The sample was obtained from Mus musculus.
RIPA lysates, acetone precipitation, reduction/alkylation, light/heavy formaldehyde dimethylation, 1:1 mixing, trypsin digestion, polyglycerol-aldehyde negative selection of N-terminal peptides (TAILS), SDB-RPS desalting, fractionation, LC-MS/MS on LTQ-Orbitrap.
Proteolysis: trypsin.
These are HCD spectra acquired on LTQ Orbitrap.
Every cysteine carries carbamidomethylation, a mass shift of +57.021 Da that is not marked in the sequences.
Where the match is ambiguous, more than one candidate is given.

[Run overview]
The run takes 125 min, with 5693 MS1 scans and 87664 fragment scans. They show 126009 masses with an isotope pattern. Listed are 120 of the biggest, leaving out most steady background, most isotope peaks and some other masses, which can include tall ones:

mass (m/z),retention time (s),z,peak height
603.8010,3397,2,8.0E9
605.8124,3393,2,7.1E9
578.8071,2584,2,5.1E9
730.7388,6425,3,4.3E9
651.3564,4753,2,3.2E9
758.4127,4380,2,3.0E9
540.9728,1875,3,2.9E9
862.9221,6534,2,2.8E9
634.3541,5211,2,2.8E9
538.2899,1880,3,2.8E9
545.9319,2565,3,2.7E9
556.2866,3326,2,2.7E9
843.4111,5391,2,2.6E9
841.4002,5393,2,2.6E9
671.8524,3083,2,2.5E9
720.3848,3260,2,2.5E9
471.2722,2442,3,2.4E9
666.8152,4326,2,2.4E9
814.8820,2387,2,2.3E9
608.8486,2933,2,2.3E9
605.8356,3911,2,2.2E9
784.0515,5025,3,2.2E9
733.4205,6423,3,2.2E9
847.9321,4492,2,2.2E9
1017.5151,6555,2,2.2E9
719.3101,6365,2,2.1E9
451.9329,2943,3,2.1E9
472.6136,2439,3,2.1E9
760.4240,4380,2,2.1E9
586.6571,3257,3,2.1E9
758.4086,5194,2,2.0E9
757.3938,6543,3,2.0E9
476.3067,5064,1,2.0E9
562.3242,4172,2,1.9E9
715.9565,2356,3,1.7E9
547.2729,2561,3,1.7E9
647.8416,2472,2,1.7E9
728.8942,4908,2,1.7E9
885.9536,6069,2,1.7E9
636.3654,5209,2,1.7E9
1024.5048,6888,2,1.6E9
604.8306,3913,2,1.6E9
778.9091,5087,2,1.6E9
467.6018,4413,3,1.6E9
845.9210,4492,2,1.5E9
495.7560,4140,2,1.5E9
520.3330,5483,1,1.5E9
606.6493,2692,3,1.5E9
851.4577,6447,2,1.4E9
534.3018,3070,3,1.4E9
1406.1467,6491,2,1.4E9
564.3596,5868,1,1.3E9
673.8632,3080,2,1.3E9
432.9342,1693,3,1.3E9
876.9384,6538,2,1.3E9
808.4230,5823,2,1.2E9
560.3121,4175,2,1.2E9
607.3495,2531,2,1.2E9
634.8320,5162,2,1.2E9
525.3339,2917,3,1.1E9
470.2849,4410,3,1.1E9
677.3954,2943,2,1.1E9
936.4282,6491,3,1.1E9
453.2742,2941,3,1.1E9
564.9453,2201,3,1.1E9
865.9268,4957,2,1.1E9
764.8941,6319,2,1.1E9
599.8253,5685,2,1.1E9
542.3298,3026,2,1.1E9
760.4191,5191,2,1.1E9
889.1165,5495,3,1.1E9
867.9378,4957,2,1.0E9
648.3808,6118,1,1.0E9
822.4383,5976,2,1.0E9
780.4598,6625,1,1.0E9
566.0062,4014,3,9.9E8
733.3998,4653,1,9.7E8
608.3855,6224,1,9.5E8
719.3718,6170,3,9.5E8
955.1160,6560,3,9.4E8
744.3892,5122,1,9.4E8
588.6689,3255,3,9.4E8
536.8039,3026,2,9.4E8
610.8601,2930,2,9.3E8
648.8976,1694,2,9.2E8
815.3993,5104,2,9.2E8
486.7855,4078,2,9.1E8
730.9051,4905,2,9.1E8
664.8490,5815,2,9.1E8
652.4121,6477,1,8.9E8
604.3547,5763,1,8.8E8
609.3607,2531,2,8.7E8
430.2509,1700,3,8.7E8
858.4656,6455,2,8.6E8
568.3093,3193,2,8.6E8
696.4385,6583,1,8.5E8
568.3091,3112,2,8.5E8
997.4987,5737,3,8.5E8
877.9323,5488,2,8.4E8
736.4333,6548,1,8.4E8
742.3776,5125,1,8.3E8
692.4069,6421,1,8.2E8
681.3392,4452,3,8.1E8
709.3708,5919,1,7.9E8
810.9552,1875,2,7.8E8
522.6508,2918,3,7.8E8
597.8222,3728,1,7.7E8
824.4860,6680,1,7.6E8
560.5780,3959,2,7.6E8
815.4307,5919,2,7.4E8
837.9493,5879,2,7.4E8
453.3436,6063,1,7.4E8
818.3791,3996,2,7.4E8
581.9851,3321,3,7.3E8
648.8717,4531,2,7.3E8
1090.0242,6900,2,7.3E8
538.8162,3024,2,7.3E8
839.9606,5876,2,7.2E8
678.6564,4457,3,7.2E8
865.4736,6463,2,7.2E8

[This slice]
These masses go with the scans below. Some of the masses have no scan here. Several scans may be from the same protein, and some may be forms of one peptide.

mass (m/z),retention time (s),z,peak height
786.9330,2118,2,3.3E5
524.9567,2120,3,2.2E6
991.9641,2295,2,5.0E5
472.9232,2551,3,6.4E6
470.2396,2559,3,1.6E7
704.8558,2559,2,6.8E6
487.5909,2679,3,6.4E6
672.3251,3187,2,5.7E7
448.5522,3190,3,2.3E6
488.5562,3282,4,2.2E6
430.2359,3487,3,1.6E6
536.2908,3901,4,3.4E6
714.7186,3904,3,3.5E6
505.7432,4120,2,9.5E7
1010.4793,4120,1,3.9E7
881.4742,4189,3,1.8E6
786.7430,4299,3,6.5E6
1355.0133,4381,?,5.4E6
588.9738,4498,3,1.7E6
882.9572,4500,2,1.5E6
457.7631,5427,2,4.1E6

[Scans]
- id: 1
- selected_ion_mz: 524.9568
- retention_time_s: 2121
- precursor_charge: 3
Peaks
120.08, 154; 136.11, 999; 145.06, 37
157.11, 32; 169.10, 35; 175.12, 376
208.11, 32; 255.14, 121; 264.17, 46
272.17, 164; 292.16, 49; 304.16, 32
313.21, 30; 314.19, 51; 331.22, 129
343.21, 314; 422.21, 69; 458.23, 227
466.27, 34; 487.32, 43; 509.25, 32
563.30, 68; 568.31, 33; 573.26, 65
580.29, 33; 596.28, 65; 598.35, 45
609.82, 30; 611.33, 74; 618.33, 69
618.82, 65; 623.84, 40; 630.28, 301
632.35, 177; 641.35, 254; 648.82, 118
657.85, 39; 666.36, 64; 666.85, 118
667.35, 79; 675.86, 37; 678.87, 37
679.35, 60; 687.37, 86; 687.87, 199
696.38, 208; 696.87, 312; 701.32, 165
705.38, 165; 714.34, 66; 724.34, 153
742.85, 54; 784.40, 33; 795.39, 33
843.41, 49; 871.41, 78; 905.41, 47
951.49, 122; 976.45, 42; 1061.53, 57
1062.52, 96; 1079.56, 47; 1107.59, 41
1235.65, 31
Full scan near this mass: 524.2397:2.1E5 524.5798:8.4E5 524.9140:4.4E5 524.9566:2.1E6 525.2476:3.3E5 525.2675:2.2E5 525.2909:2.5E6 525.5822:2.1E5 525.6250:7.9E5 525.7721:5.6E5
Candidates:
* (me2+4)-MQPASAK(me2+4)WYDRR (90%)
Protein: Prostaglandin E synthase 3 (Ptges3, Q9R0Q7)
Peak annotations:
175.12: y1
331.22: y2
795.39: y5
641.35: y10^2
705.38: y11^2
292.16: b2
157.11: y1-18
313.21: y2-18
314.19: y2-17
632.35: y10-18^2
696.38: y11-18^2
696.87: y11-17^2
136.11: a1
264.17: a2
169.10: int. PA
487.32: int. PASAK(me2+4)

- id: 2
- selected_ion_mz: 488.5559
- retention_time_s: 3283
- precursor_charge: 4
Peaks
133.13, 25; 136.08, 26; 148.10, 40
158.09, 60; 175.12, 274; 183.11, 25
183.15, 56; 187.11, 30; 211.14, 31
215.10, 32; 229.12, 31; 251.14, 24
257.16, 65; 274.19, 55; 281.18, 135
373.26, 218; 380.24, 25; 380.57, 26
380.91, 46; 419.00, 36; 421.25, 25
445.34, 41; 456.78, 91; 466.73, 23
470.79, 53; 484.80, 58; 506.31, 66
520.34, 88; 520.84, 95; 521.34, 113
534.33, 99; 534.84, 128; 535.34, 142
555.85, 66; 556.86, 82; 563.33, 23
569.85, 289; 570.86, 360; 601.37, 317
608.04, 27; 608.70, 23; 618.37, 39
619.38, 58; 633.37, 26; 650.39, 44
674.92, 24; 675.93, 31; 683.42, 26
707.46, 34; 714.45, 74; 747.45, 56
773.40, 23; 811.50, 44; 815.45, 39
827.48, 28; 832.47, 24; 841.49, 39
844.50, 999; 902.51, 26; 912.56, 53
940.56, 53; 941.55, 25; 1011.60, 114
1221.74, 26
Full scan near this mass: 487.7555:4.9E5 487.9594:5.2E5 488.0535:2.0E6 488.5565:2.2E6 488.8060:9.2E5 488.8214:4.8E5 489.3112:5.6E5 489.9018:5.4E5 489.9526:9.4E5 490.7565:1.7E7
Candidates: no peptide assigned

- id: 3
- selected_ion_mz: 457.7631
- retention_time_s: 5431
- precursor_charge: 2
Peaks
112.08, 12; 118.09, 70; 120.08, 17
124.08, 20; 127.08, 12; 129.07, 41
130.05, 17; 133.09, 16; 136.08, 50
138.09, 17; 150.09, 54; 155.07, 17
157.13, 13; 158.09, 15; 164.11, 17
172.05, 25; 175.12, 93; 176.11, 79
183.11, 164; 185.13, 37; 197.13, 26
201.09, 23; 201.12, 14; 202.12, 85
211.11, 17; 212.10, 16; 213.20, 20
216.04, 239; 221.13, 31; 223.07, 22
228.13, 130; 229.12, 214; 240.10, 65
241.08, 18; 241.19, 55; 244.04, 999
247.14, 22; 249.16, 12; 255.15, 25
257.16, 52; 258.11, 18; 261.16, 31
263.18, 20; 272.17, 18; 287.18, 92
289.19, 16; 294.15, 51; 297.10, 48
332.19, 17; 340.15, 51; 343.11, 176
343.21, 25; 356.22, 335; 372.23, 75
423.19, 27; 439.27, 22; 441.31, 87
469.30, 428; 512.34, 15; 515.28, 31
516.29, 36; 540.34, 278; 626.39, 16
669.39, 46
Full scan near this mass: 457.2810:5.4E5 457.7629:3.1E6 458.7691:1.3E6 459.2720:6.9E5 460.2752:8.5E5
Candidates:
* (me2)-VLDLAEQV (90%)
Protein: Splicing factor 45 (Rbm17, Q8JZX4)
Peak annotations:
118.09: y1
241.19: b2
356.22: b3
469.30: b4
540.34: b5
228.13: y2-18
229.12: y2-17
213.20: a2
441.31: a4
512.34: a5

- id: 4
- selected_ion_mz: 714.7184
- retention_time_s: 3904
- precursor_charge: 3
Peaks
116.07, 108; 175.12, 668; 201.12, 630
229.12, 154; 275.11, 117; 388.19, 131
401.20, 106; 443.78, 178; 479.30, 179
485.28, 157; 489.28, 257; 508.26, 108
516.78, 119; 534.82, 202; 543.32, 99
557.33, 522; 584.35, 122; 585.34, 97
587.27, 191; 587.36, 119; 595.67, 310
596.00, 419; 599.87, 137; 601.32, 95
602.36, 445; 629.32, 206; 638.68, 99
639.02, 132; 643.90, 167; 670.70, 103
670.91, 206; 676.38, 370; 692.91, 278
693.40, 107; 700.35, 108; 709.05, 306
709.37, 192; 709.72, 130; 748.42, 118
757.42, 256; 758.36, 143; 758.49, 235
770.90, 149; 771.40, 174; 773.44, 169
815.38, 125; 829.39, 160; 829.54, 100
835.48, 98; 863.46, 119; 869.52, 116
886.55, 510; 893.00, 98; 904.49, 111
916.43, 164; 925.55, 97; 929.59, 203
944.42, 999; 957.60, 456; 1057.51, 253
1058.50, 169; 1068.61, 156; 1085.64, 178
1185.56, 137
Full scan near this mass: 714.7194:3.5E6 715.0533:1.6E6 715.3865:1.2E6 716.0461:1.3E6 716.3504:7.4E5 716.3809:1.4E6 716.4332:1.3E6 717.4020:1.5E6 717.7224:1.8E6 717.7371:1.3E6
Candidates:
* DLEDK(me2)EGEIQAGAK(me2)LSLNR (90%)
Protein: Cytoplasmic dynein 1 intermediate chain 2 (Dync1i2, O88487)
Peak annotations:
175.12: y1
489.28: y4
602.36: y5
758.49: y6
829.54: y7
886.55: y8
443.78: y8^2
957.60: y9
479.30: y9^2
1085.64: y10
543.32: y10^2
599.87: y11^2
692.91: y13^2
757.42: y14^2
835.48: y15^2
893.00: y16^2
595.67: y16^3
638.68: y17^3
676.38: y18^3
229.12: b2
629.32: b5
758.36: b6
815.38: b7
944.42: b8
1057.51: b9
1185.56: b10
770.90: b14^2
584.35: y5-18
585.34: y5-17
869.52: y8-17
1068.61: y10-17
534.82: y10-17^2
748.42: y14-18^2
201.12: a2
601.32: a5
916.43: a8
709.05: precursor-17^3
401.20: int. EDK(me2)
596.00: y16^3 iso1
639.02: y17^3 iso1
771.40: b14^2 iso1

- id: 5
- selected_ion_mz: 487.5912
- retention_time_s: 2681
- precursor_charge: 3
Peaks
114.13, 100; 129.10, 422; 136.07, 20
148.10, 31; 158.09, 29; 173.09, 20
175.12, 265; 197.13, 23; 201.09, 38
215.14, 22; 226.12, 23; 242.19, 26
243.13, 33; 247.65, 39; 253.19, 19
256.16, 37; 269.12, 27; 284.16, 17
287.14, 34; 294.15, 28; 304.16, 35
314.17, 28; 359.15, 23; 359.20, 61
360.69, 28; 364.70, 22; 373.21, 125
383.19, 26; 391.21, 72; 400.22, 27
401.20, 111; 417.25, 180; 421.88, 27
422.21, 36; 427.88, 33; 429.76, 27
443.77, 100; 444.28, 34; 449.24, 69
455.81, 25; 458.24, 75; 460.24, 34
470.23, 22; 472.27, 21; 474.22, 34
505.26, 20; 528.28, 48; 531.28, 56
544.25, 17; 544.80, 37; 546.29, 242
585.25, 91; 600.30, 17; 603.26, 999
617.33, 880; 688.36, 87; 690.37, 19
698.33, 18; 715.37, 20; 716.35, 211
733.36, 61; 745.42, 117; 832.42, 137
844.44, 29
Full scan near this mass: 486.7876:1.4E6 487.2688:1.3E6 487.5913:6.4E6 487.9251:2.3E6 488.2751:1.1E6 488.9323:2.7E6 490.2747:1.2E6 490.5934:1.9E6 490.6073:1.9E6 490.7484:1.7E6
Candidates: no reliable match

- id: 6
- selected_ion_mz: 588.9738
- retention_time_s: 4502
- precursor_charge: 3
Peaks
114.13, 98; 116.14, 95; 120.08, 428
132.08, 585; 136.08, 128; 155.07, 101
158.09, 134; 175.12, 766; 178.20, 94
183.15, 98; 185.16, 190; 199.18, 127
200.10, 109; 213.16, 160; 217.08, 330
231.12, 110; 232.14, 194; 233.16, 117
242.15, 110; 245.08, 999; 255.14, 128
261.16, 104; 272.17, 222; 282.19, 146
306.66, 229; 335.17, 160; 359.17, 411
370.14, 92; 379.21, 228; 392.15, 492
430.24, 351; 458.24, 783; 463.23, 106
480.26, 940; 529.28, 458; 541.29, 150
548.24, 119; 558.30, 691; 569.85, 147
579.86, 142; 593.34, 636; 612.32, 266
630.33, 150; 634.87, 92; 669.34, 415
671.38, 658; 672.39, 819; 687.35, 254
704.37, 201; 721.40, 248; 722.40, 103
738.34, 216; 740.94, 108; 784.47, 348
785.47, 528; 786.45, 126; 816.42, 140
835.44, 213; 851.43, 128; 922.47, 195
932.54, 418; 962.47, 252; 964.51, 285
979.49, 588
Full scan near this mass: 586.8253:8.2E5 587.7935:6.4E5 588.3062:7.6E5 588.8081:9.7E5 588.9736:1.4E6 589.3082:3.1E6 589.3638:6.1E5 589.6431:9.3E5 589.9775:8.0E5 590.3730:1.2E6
Candidates:
* (me2)-MAQVATGVGSNQITFGR (90%)
Protein: Epsin-2 (Epn2, Q8CHU3)
Peak annotations:
175.12: y1
232.14: y2
379.21: y3
480.26: y4
593.34: y5
721.40: y6
835.44: y7
922.47: y8
979.49: y9
231.12: b2
359.17: b3
458.24: b4
529.28: b5
630.33: b6
687.35: b7
158.09: y1-17
463.23: y4-17
704.37: y6-17
962.47: y9-17
612.32: b6-18
669.34: b7-18
132.08: a1
200.10: int. AQ
242.15: int. QI
120.08: immonium F

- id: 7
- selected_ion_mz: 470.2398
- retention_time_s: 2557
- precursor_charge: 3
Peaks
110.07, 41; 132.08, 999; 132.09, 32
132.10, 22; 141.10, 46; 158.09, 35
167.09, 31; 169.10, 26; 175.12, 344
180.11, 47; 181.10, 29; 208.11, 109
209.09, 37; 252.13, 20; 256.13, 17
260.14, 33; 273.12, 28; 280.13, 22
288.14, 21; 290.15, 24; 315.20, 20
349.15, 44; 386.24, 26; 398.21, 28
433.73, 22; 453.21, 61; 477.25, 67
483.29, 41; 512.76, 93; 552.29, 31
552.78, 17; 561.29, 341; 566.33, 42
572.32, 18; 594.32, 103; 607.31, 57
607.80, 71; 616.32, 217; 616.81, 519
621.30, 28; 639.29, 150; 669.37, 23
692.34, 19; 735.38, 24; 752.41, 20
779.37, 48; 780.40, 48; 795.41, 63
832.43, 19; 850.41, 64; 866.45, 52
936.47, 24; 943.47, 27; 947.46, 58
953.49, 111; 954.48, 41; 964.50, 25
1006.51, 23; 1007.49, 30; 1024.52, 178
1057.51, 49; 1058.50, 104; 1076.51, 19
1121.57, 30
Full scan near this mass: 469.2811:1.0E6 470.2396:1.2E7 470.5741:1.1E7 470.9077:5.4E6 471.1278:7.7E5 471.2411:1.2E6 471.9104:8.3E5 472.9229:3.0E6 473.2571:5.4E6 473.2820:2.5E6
Candidates:
* (me2)-MQPASAK(me2)WYDR (90%)
Protein: Prostaglandin E synthase 3 (Ptges3, Q9R0Q7)
Peak annotations:
175.12: y1
290.15: y2
453.21: y3
639.29: y4
795.41: y5
398.21: y5^2
866.45: y6
433.73: y6^2
953.49: y7
477.25: y7^2
1024.52: y8
512.76: y8^2
1121.57: y9
561.29: y9^2
288.14: b2
158.09: y1-17
273.12: y2-17
1006.51: y8-18
1007.49: y8-17
552.29: y9-18^2
552.78: y9-17^2
616.32: y10-18^2
616.81: y10-17^2
752.41: b7-18
132.08: a1
260.14: a2
141.10: int. PA-28
169.10: int. PA
256.13: int. PAS
315.20: int. SAK(me2)
386.24: int. ASAK(me2)
483.29: int. PASAK(me2)
621.30: int. K(me2)WYD
669.37: int. PASAK(me2)W

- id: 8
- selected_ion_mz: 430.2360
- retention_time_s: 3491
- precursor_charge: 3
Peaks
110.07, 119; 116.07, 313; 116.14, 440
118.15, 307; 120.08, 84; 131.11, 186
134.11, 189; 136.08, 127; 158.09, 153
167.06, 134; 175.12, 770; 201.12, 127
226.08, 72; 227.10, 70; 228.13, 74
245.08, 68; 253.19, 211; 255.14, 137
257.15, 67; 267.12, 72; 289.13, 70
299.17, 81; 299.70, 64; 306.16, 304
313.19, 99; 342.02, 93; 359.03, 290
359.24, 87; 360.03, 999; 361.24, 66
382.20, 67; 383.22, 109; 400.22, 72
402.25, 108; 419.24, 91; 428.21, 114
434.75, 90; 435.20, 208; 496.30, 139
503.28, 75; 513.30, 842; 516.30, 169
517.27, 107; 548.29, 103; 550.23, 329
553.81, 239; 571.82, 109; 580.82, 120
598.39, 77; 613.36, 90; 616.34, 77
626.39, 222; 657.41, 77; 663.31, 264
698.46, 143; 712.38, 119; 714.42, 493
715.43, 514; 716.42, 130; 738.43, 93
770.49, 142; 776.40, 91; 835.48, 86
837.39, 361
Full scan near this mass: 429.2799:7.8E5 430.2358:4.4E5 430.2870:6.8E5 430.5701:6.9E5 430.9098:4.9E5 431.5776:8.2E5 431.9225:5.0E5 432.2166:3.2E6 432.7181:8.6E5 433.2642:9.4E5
Candidates:
* LK(me2)QDILDEMR (85%)
Protein: Protein enabled homolog (Enah, Q03173)
Peak annotations:
175.12: y1
306.16: y2
435.20: y3
550.23: y4
663.31: y5
776.40: y6
513.30: b4
257.15: b4^2
626.39: b5
158.09: y1-17
289.13: y2-17
253.19: b2-17
361.24: b6-18^2
419.24: b7-17^2
598.39: a5

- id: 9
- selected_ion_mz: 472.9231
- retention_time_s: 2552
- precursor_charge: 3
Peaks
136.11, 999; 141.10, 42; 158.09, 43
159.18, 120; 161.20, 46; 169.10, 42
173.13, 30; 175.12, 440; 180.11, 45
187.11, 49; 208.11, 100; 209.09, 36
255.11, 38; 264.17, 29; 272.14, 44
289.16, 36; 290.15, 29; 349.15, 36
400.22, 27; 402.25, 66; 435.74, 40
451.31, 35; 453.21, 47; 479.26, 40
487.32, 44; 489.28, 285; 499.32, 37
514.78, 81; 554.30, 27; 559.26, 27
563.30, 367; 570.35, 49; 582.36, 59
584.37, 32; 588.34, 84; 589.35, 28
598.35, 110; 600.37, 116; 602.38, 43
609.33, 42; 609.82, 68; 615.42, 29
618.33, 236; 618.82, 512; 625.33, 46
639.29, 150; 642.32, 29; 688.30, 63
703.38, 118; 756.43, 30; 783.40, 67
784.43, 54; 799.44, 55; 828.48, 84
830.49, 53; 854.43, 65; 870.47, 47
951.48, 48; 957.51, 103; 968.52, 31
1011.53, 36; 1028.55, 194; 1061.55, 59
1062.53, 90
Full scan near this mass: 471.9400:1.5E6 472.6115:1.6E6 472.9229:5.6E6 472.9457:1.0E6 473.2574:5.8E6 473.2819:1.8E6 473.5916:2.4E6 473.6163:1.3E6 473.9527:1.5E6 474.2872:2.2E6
Compared with scan 1, this peptide measures about 156.10 Da lighter. Recurring here: that scan's y1. Shifted by that mass, divided by the ion's charge: that scan's y5 to 639.29 (y4 here), y10^2 to 563.30 (y9^2 here).
Candidates:
* (me2+4)-MQPASAK(me2+4)WYDR (90%)
Protein: Prostaglandin E synthase 3 (Ptges3, Q9R0Q7)
Peak annotations:
175.12: y1
290.15: y2
453.21: y3
639.29: y4
799.44: y5
400.22: y5^2
870.47: y6
435.74: y6^2
957.51: y7
479.26: y7^2
1028.55: y8
514.78: y8^2
563.30: y9^2
618.33: b6
158.09: y1-17
272.14: y2-18
1011.53: y8-17
554.30: y9-18^2
618.82: y10-17^2
136.11: a1
264.17: a2
141.10: int. PA-28
169.10: int. PA
487.32: int. PASAK(me2+4)
625.33: int. K(me2+4)WYD

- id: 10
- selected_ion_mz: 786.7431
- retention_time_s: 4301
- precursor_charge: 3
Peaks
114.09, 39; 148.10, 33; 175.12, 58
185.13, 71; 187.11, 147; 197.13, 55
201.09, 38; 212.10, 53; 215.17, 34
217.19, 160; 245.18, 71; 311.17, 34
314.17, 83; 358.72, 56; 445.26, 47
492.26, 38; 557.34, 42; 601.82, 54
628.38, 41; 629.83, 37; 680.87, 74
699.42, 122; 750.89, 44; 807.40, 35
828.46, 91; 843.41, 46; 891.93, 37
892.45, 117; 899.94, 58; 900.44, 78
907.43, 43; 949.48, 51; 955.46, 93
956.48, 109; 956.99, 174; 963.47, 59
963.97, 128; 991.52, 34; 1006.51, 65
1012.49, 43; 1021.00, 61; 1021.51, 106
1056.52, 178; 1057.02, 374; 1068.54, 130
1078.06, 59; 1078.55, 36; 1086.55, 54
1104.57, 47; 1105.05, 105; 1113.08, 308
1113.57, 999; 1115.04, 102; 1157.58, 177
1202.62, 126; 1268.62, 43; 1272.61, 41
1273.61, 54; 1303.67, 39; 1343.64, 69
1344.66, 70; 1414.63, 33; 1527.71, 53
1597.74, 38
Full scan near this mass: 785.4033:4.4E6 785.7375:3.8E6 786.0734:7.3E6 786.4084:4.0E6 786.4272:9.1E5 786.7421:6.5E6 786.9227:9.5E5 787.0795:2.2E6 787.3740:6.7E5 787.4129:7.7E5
Candidates:
* (me2+4)-TLAEINANRADAEEEAATRIPA (90%)
Protein: Cytoplasmic dynein 1 intermediate chain 2 (Dync1i2, O88487)
Peak annotations:
187.11: y2
557.34: y5
628.38: y6
699.42: y7
828.46: y8
1086.55: y10
1157.58: y11
1272.61: y12
1343.64: y13
807.40: y15^2
899.94: y17^2
956.48: y18^2
1021.00: y19^2
1056.52: y20^2
1113.08: y21^2
1068.54: y10-18
1012.49: y19-17^2
1104.57: y21-17^2
892.45: b17-18^2
1021.51: b19-17^2
1078.06: b20-17^2
314.17: int. LAE
900.44: y17^2 iso1
956.99: y18^2 iso1
1057.02: y20^2 iso1
1273.61: y12 iso1

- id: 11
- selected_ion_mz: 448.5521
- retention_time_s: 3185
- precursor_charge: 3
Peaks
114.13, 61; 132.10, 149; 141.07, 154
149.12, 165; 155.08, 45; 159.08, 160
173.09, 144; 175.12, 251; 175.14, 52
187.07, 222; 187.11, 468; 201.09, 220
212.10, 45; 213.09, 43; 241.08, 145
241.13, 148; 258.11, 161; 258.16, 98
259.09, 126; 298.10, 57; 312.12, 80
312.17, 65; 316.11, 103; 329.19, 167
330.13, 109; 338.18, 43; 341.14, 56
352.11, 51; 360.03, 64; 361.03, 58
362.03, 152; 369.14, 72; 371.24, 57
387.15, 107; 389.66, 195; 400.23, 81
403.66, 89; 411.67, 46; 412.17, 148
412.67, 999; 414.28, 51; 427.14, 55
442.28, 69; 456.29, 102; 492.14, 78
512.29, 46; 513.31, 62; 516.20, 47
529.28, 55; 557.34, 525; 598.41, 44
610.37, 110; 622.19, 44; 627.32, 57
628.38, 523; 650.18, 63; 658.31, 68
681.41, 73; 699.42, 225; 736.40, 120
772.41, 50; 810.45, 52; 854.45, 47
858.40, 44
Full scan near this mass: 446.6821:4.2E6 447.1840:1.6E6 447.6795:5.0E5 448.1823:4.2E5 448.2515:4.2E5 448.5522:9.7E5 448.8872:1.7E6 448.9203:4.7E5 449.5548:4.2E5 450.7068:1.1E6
Relative to scan 10, the neutral mass is about 1014.57 Da lighter. The peaks in common include scan 10's y2, y5, y6 and y7.
Candidates:
* ADAEEEAATRIPA (99%)
Protein: Cytoplasmic dynein 1 intermediate chain 2 (Dync1i2, O88487)
Peak annotations:
187.11: y2
456.29: y4
557.34: y5
628.38: y6
699.42: y7
187.07: b2
258.11: b3
387.15: b4
516.20: b5
610.37: y6-18
681.41: y7-18
810.45: y8-18
369.14: b4-18
159.08: a2
298.10: int. DAE-18
312.12: int. AEE-18
316.11: int. DAE
329.19: int. ATR
330.13: int. AEE
371.24: int. TRI
400.23: int. AATR
442.28: int. ATRI

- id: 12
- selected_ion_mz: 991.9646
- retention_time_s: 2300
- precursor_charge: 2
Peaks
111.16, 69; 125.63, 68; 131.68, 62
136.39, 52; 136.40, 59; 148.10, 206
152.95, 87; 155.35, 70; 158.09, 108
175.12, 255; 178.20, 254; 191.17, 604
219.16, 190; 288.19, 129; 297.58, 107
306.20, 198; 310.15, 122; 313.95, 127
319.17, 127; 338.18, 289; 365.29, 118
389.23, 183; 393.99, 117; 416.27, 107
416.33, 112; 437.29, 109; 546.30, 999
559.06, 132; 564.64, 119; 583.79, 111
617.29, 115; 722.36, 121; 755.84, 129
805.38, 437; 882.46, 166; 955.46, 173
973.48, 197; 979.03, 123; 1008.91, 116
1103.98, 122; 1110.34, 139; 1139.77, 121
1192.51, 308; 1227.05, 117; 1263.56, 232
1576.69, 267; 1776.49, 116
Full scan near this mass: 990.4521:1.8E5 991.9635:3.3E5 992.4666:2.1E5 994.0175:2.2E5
Candidates:
* (me2+4)-SVSTPSEAGSQDSGDGAVGSR (40%)
Protein: Cytoplasmic dynein 1 intermediate chain 2 (Dync1i2, O88487), if the peptide is right
Peak annotations:
175.12: y1
319.17: y3
546.30: y6
805.38: y9
1192.51: y13
1263.56: y14
1576.69: y17
219.16: b2
306.20: b3
158.09: y1-17
288.19: b3-18
389.23: b4-18
191.17: a2

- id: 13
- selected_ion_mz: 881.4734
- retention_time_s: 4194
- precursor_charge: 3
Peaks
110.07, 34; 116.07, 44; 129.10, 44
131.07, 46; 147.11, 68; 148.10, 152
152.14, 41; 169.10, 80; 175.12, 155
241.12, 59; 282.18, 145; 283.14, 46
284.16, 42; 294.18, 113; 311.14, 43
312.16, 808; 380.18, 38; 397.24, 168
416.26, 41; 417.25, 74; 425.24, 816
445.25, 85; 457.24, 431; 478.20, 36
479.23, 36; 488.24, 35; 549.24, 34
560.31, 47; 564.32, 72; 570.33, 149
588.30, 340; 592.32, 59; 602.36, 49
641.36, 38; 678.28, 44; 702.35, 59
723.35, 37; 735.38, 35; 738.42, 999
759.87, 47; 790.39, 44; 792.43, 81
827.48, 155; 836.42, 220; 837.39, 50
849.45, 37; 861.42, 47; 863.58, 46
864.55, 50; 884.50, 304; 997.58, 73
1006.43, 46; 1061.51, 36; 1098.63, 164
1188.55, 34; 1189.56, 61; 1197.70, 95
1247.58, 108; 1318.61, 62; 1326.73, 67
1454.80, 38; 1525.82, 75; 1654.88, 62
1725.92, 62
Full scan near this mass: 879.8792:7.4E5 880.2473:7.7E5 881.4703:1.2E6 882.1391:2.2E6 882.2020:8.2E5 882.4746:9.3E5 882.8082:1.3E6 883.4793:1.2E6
Candidates:
* (me2)-VIAQPENHAEAQEVTIGPQSVAVAR (90%)
Protein: Nectin-2 (Nectin2, P32507)
Peak annotations:
175.12: y1
416.26: y4
602.36: y6
827.48: y8
884.50: y9
997.58: y10
1098.63: y11
1197.70: y12
1326.73: y13
1454.80: y14
1525.82: y15
1654.88: y16
1725.92: y17
723.35: b13^2
110.07: immonium H

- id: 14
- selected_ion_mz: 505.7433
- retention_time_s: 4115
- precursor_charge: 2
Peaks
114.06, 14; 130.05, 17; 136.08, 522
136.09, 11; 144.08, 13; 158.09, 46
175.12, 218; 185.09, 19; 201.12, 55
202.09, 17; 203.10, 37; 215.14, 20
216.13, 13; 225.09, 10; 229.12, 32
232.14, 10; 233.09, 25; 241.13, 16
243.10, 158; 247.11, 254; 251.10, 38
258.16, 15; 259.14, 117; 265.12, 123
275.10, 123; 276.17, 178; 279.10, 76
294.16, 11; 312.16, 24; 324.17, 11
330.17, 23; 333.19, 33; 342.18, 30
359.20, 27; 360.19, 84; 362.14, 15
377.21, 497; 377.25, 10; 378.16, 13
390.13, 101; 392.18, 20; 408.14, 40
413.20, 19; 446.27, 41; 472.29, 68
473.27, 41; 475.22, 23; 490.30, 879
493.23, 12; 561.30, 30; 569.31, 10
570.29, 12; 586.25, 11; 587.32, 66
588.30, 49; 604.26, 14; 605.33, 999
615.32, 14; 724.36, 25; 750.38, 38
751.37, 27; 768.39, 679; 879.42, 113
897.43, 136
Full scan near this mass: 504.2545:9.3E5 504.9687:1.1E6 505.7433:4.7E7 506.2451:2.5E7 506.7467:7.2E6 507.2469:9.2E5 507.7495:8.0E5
Candidates:
* (ac)-AEYDLTTR (99%)
Protein: Eukaryotic translation initiation factor 3 subunit E (Eif3e, P60229)
Peak annotations:
175.12: y1
276.17: y2
377.21: y3
490.30: y4
605.33: y5
768.39: y6
897.43: y7
114.06: b1
243.10: b2
158.09: y1-17
258.16: y2-18
259.14: y2-17
359.20: y3-18
360.19: y3-17
472.29: y4-18
473.27: y4-17
587.32: y5-18
588.30: y5-17
294.16: y5-18^2
750.38: y6-18
751.37: y6-17
879.42: y7-18
225.09: b2-18
378.16: a3
185.09: int. TT-18
201.12: int. DL-28
203.10: int. TT
215.14: int. LT
229.12: int. DL
251.10: int. YD-28
279.10: int. YD
312.16: int. DLT-18
330.17: int. DLT
390.13: int. EYD-18
392.18: int. YDL
408.14: int. EYD
493.23: int. YDLT
136.08: immonium Y

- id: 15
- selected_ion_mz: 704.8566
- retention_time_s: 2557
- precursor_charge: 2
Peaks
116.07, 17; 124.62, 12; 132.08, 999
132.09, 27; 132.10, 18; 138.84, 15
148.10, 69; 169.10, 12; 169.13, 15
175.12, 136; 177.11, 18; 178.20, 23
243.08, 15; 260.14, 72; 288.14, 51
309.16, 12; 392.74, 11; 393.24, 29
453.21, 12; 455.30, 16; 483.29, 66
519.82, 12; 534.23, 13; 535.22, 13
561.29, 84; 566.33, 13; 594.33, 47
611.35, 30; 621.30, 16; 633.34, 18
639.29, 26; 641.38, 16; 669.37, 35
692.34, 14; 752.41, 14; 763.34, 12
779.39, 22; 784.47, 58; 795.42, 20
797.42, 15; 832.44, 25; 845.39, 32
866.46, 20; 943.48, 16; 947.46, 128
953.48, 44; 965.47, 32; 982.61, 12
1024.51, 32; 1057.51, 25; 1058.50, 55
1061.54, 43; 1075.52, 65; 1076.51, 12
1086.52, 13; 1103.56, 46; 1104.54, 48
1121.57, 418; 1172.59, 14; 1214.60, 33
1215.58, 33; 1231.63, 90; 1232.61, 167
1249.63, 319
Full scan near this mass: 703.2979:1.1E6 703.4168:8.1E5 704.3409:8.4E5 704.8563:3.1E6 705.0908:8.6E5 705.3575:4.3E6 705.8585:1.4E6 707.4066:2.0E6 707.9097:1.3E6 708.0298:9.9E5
The same neutral mass as scan 7, in a different charge state and at about the same time. Recurring here: that scan's y3, y4, y5, y6, y7, y8, y9 and y9^2.
Candidates:
* (me2)-MQPASAK(me2)WYDR (90%)
Protein: Prostaglandin E synthase 3 (Ptges3, Q9R0Q7)
Peak annotations:
175.12: y1
453.21: y3
639.29: y4
795.42: y5
866.46: y6
953.48: y7
1024.51: y8
1121.57: y9
561.29: y9^2
1249.63: y10
288.14: b2
1103.56: y9-18
1104.54: y9-17
1231.63: y10-18
1232.61: y10-17
752.41: b7-18
132.08: a1
260.14: a2
169.10: int. PA
483.29: int. PASAK(me2)
621.30: int. K(me2)WYD
669.37: int. PASAK(me2)W

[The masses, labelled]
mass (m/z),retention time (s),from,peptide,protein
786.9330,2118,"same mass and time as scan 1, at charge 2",(me2+4)-MQPASAK(me2+4)WYDRR,Ptges3
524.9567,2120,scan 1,(me2+4)-MQPASAK(me2+4)WYDRR,Ptges3
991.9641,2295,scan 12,(me2+4)-SVSTPSEAGSQDSGDGAVGSR (only a guess),"Dync1i2, if the peptide is right"
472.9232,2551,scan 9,(me2+4)-MQPASAK(me2+4)WYDR,Ptges3
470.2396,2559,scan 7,(me2)-MQPASAK(me2)WYDR,Ptges3
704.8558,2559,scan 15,(me2)-MQPASAK(me2)WYDR,Ptges3
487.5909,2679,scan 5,no label,-
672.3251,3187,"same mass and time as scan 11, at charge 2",ADAEEEAATRIPA,Dync1i2
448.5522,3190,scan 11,ADAEEEAATRIPA,Dync1i2
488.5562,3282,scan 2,no label,-
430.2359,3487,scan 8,LK(me2)QDILDEMR,Enah
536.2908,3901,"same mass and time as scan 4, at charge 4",DLEDK(me2)EGEIQAGAK(me2)LSLNR,Dync1i2
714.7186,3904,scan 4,DLEDK(me2)EGEIQAGAK(me2)LSLNR,Dync1i2
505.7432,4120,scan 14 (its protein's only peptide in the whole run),(ac)-AEYDLTTR,Eif3e (rests on one peptide)
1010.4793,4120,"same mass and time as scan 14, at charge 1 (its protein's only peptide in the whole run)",(ac)-AEYDLTTR,Eif3e (rests on one peptide)
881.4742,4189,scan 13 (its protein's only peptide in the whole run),(me2)-VIAQPENHAEAQEVTIGPQSVAVAR,Nectin2 (rests on one peptide)
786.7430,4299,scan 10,(me2+4)-TLAEINANRADAEEEAATRIPA,Dync1i2
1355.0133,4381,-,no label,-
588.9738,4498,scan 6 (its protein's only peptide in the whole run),(me2)-MAQVATGVGSNQITFGR,Epn2 (rests on one peptide)
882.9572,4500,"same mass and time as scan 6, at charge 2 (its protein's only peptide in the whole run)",(me2)-MAQVATGVGSNQITFGR,Epn2 (rests on one peptide)
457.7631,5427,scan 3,(me2)-VLDLAEQV,Rbm17

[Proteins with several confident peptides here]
- Scans 1, 7, 9 and 15: 2 peptides of Prostaglandin E synthase 3 (Ptges3, Q9R0Q7). These scans cover residues 1-12 of its 160 residues.
- Scans 4, 10 and 11: 3 peptides of Cytoplasmic dynein 1 intermediate chain 2 (Dync1i2, O88487). These scans cover residues 225-243 and 591-612 of its 612 residues. Scan 12 may belong here too.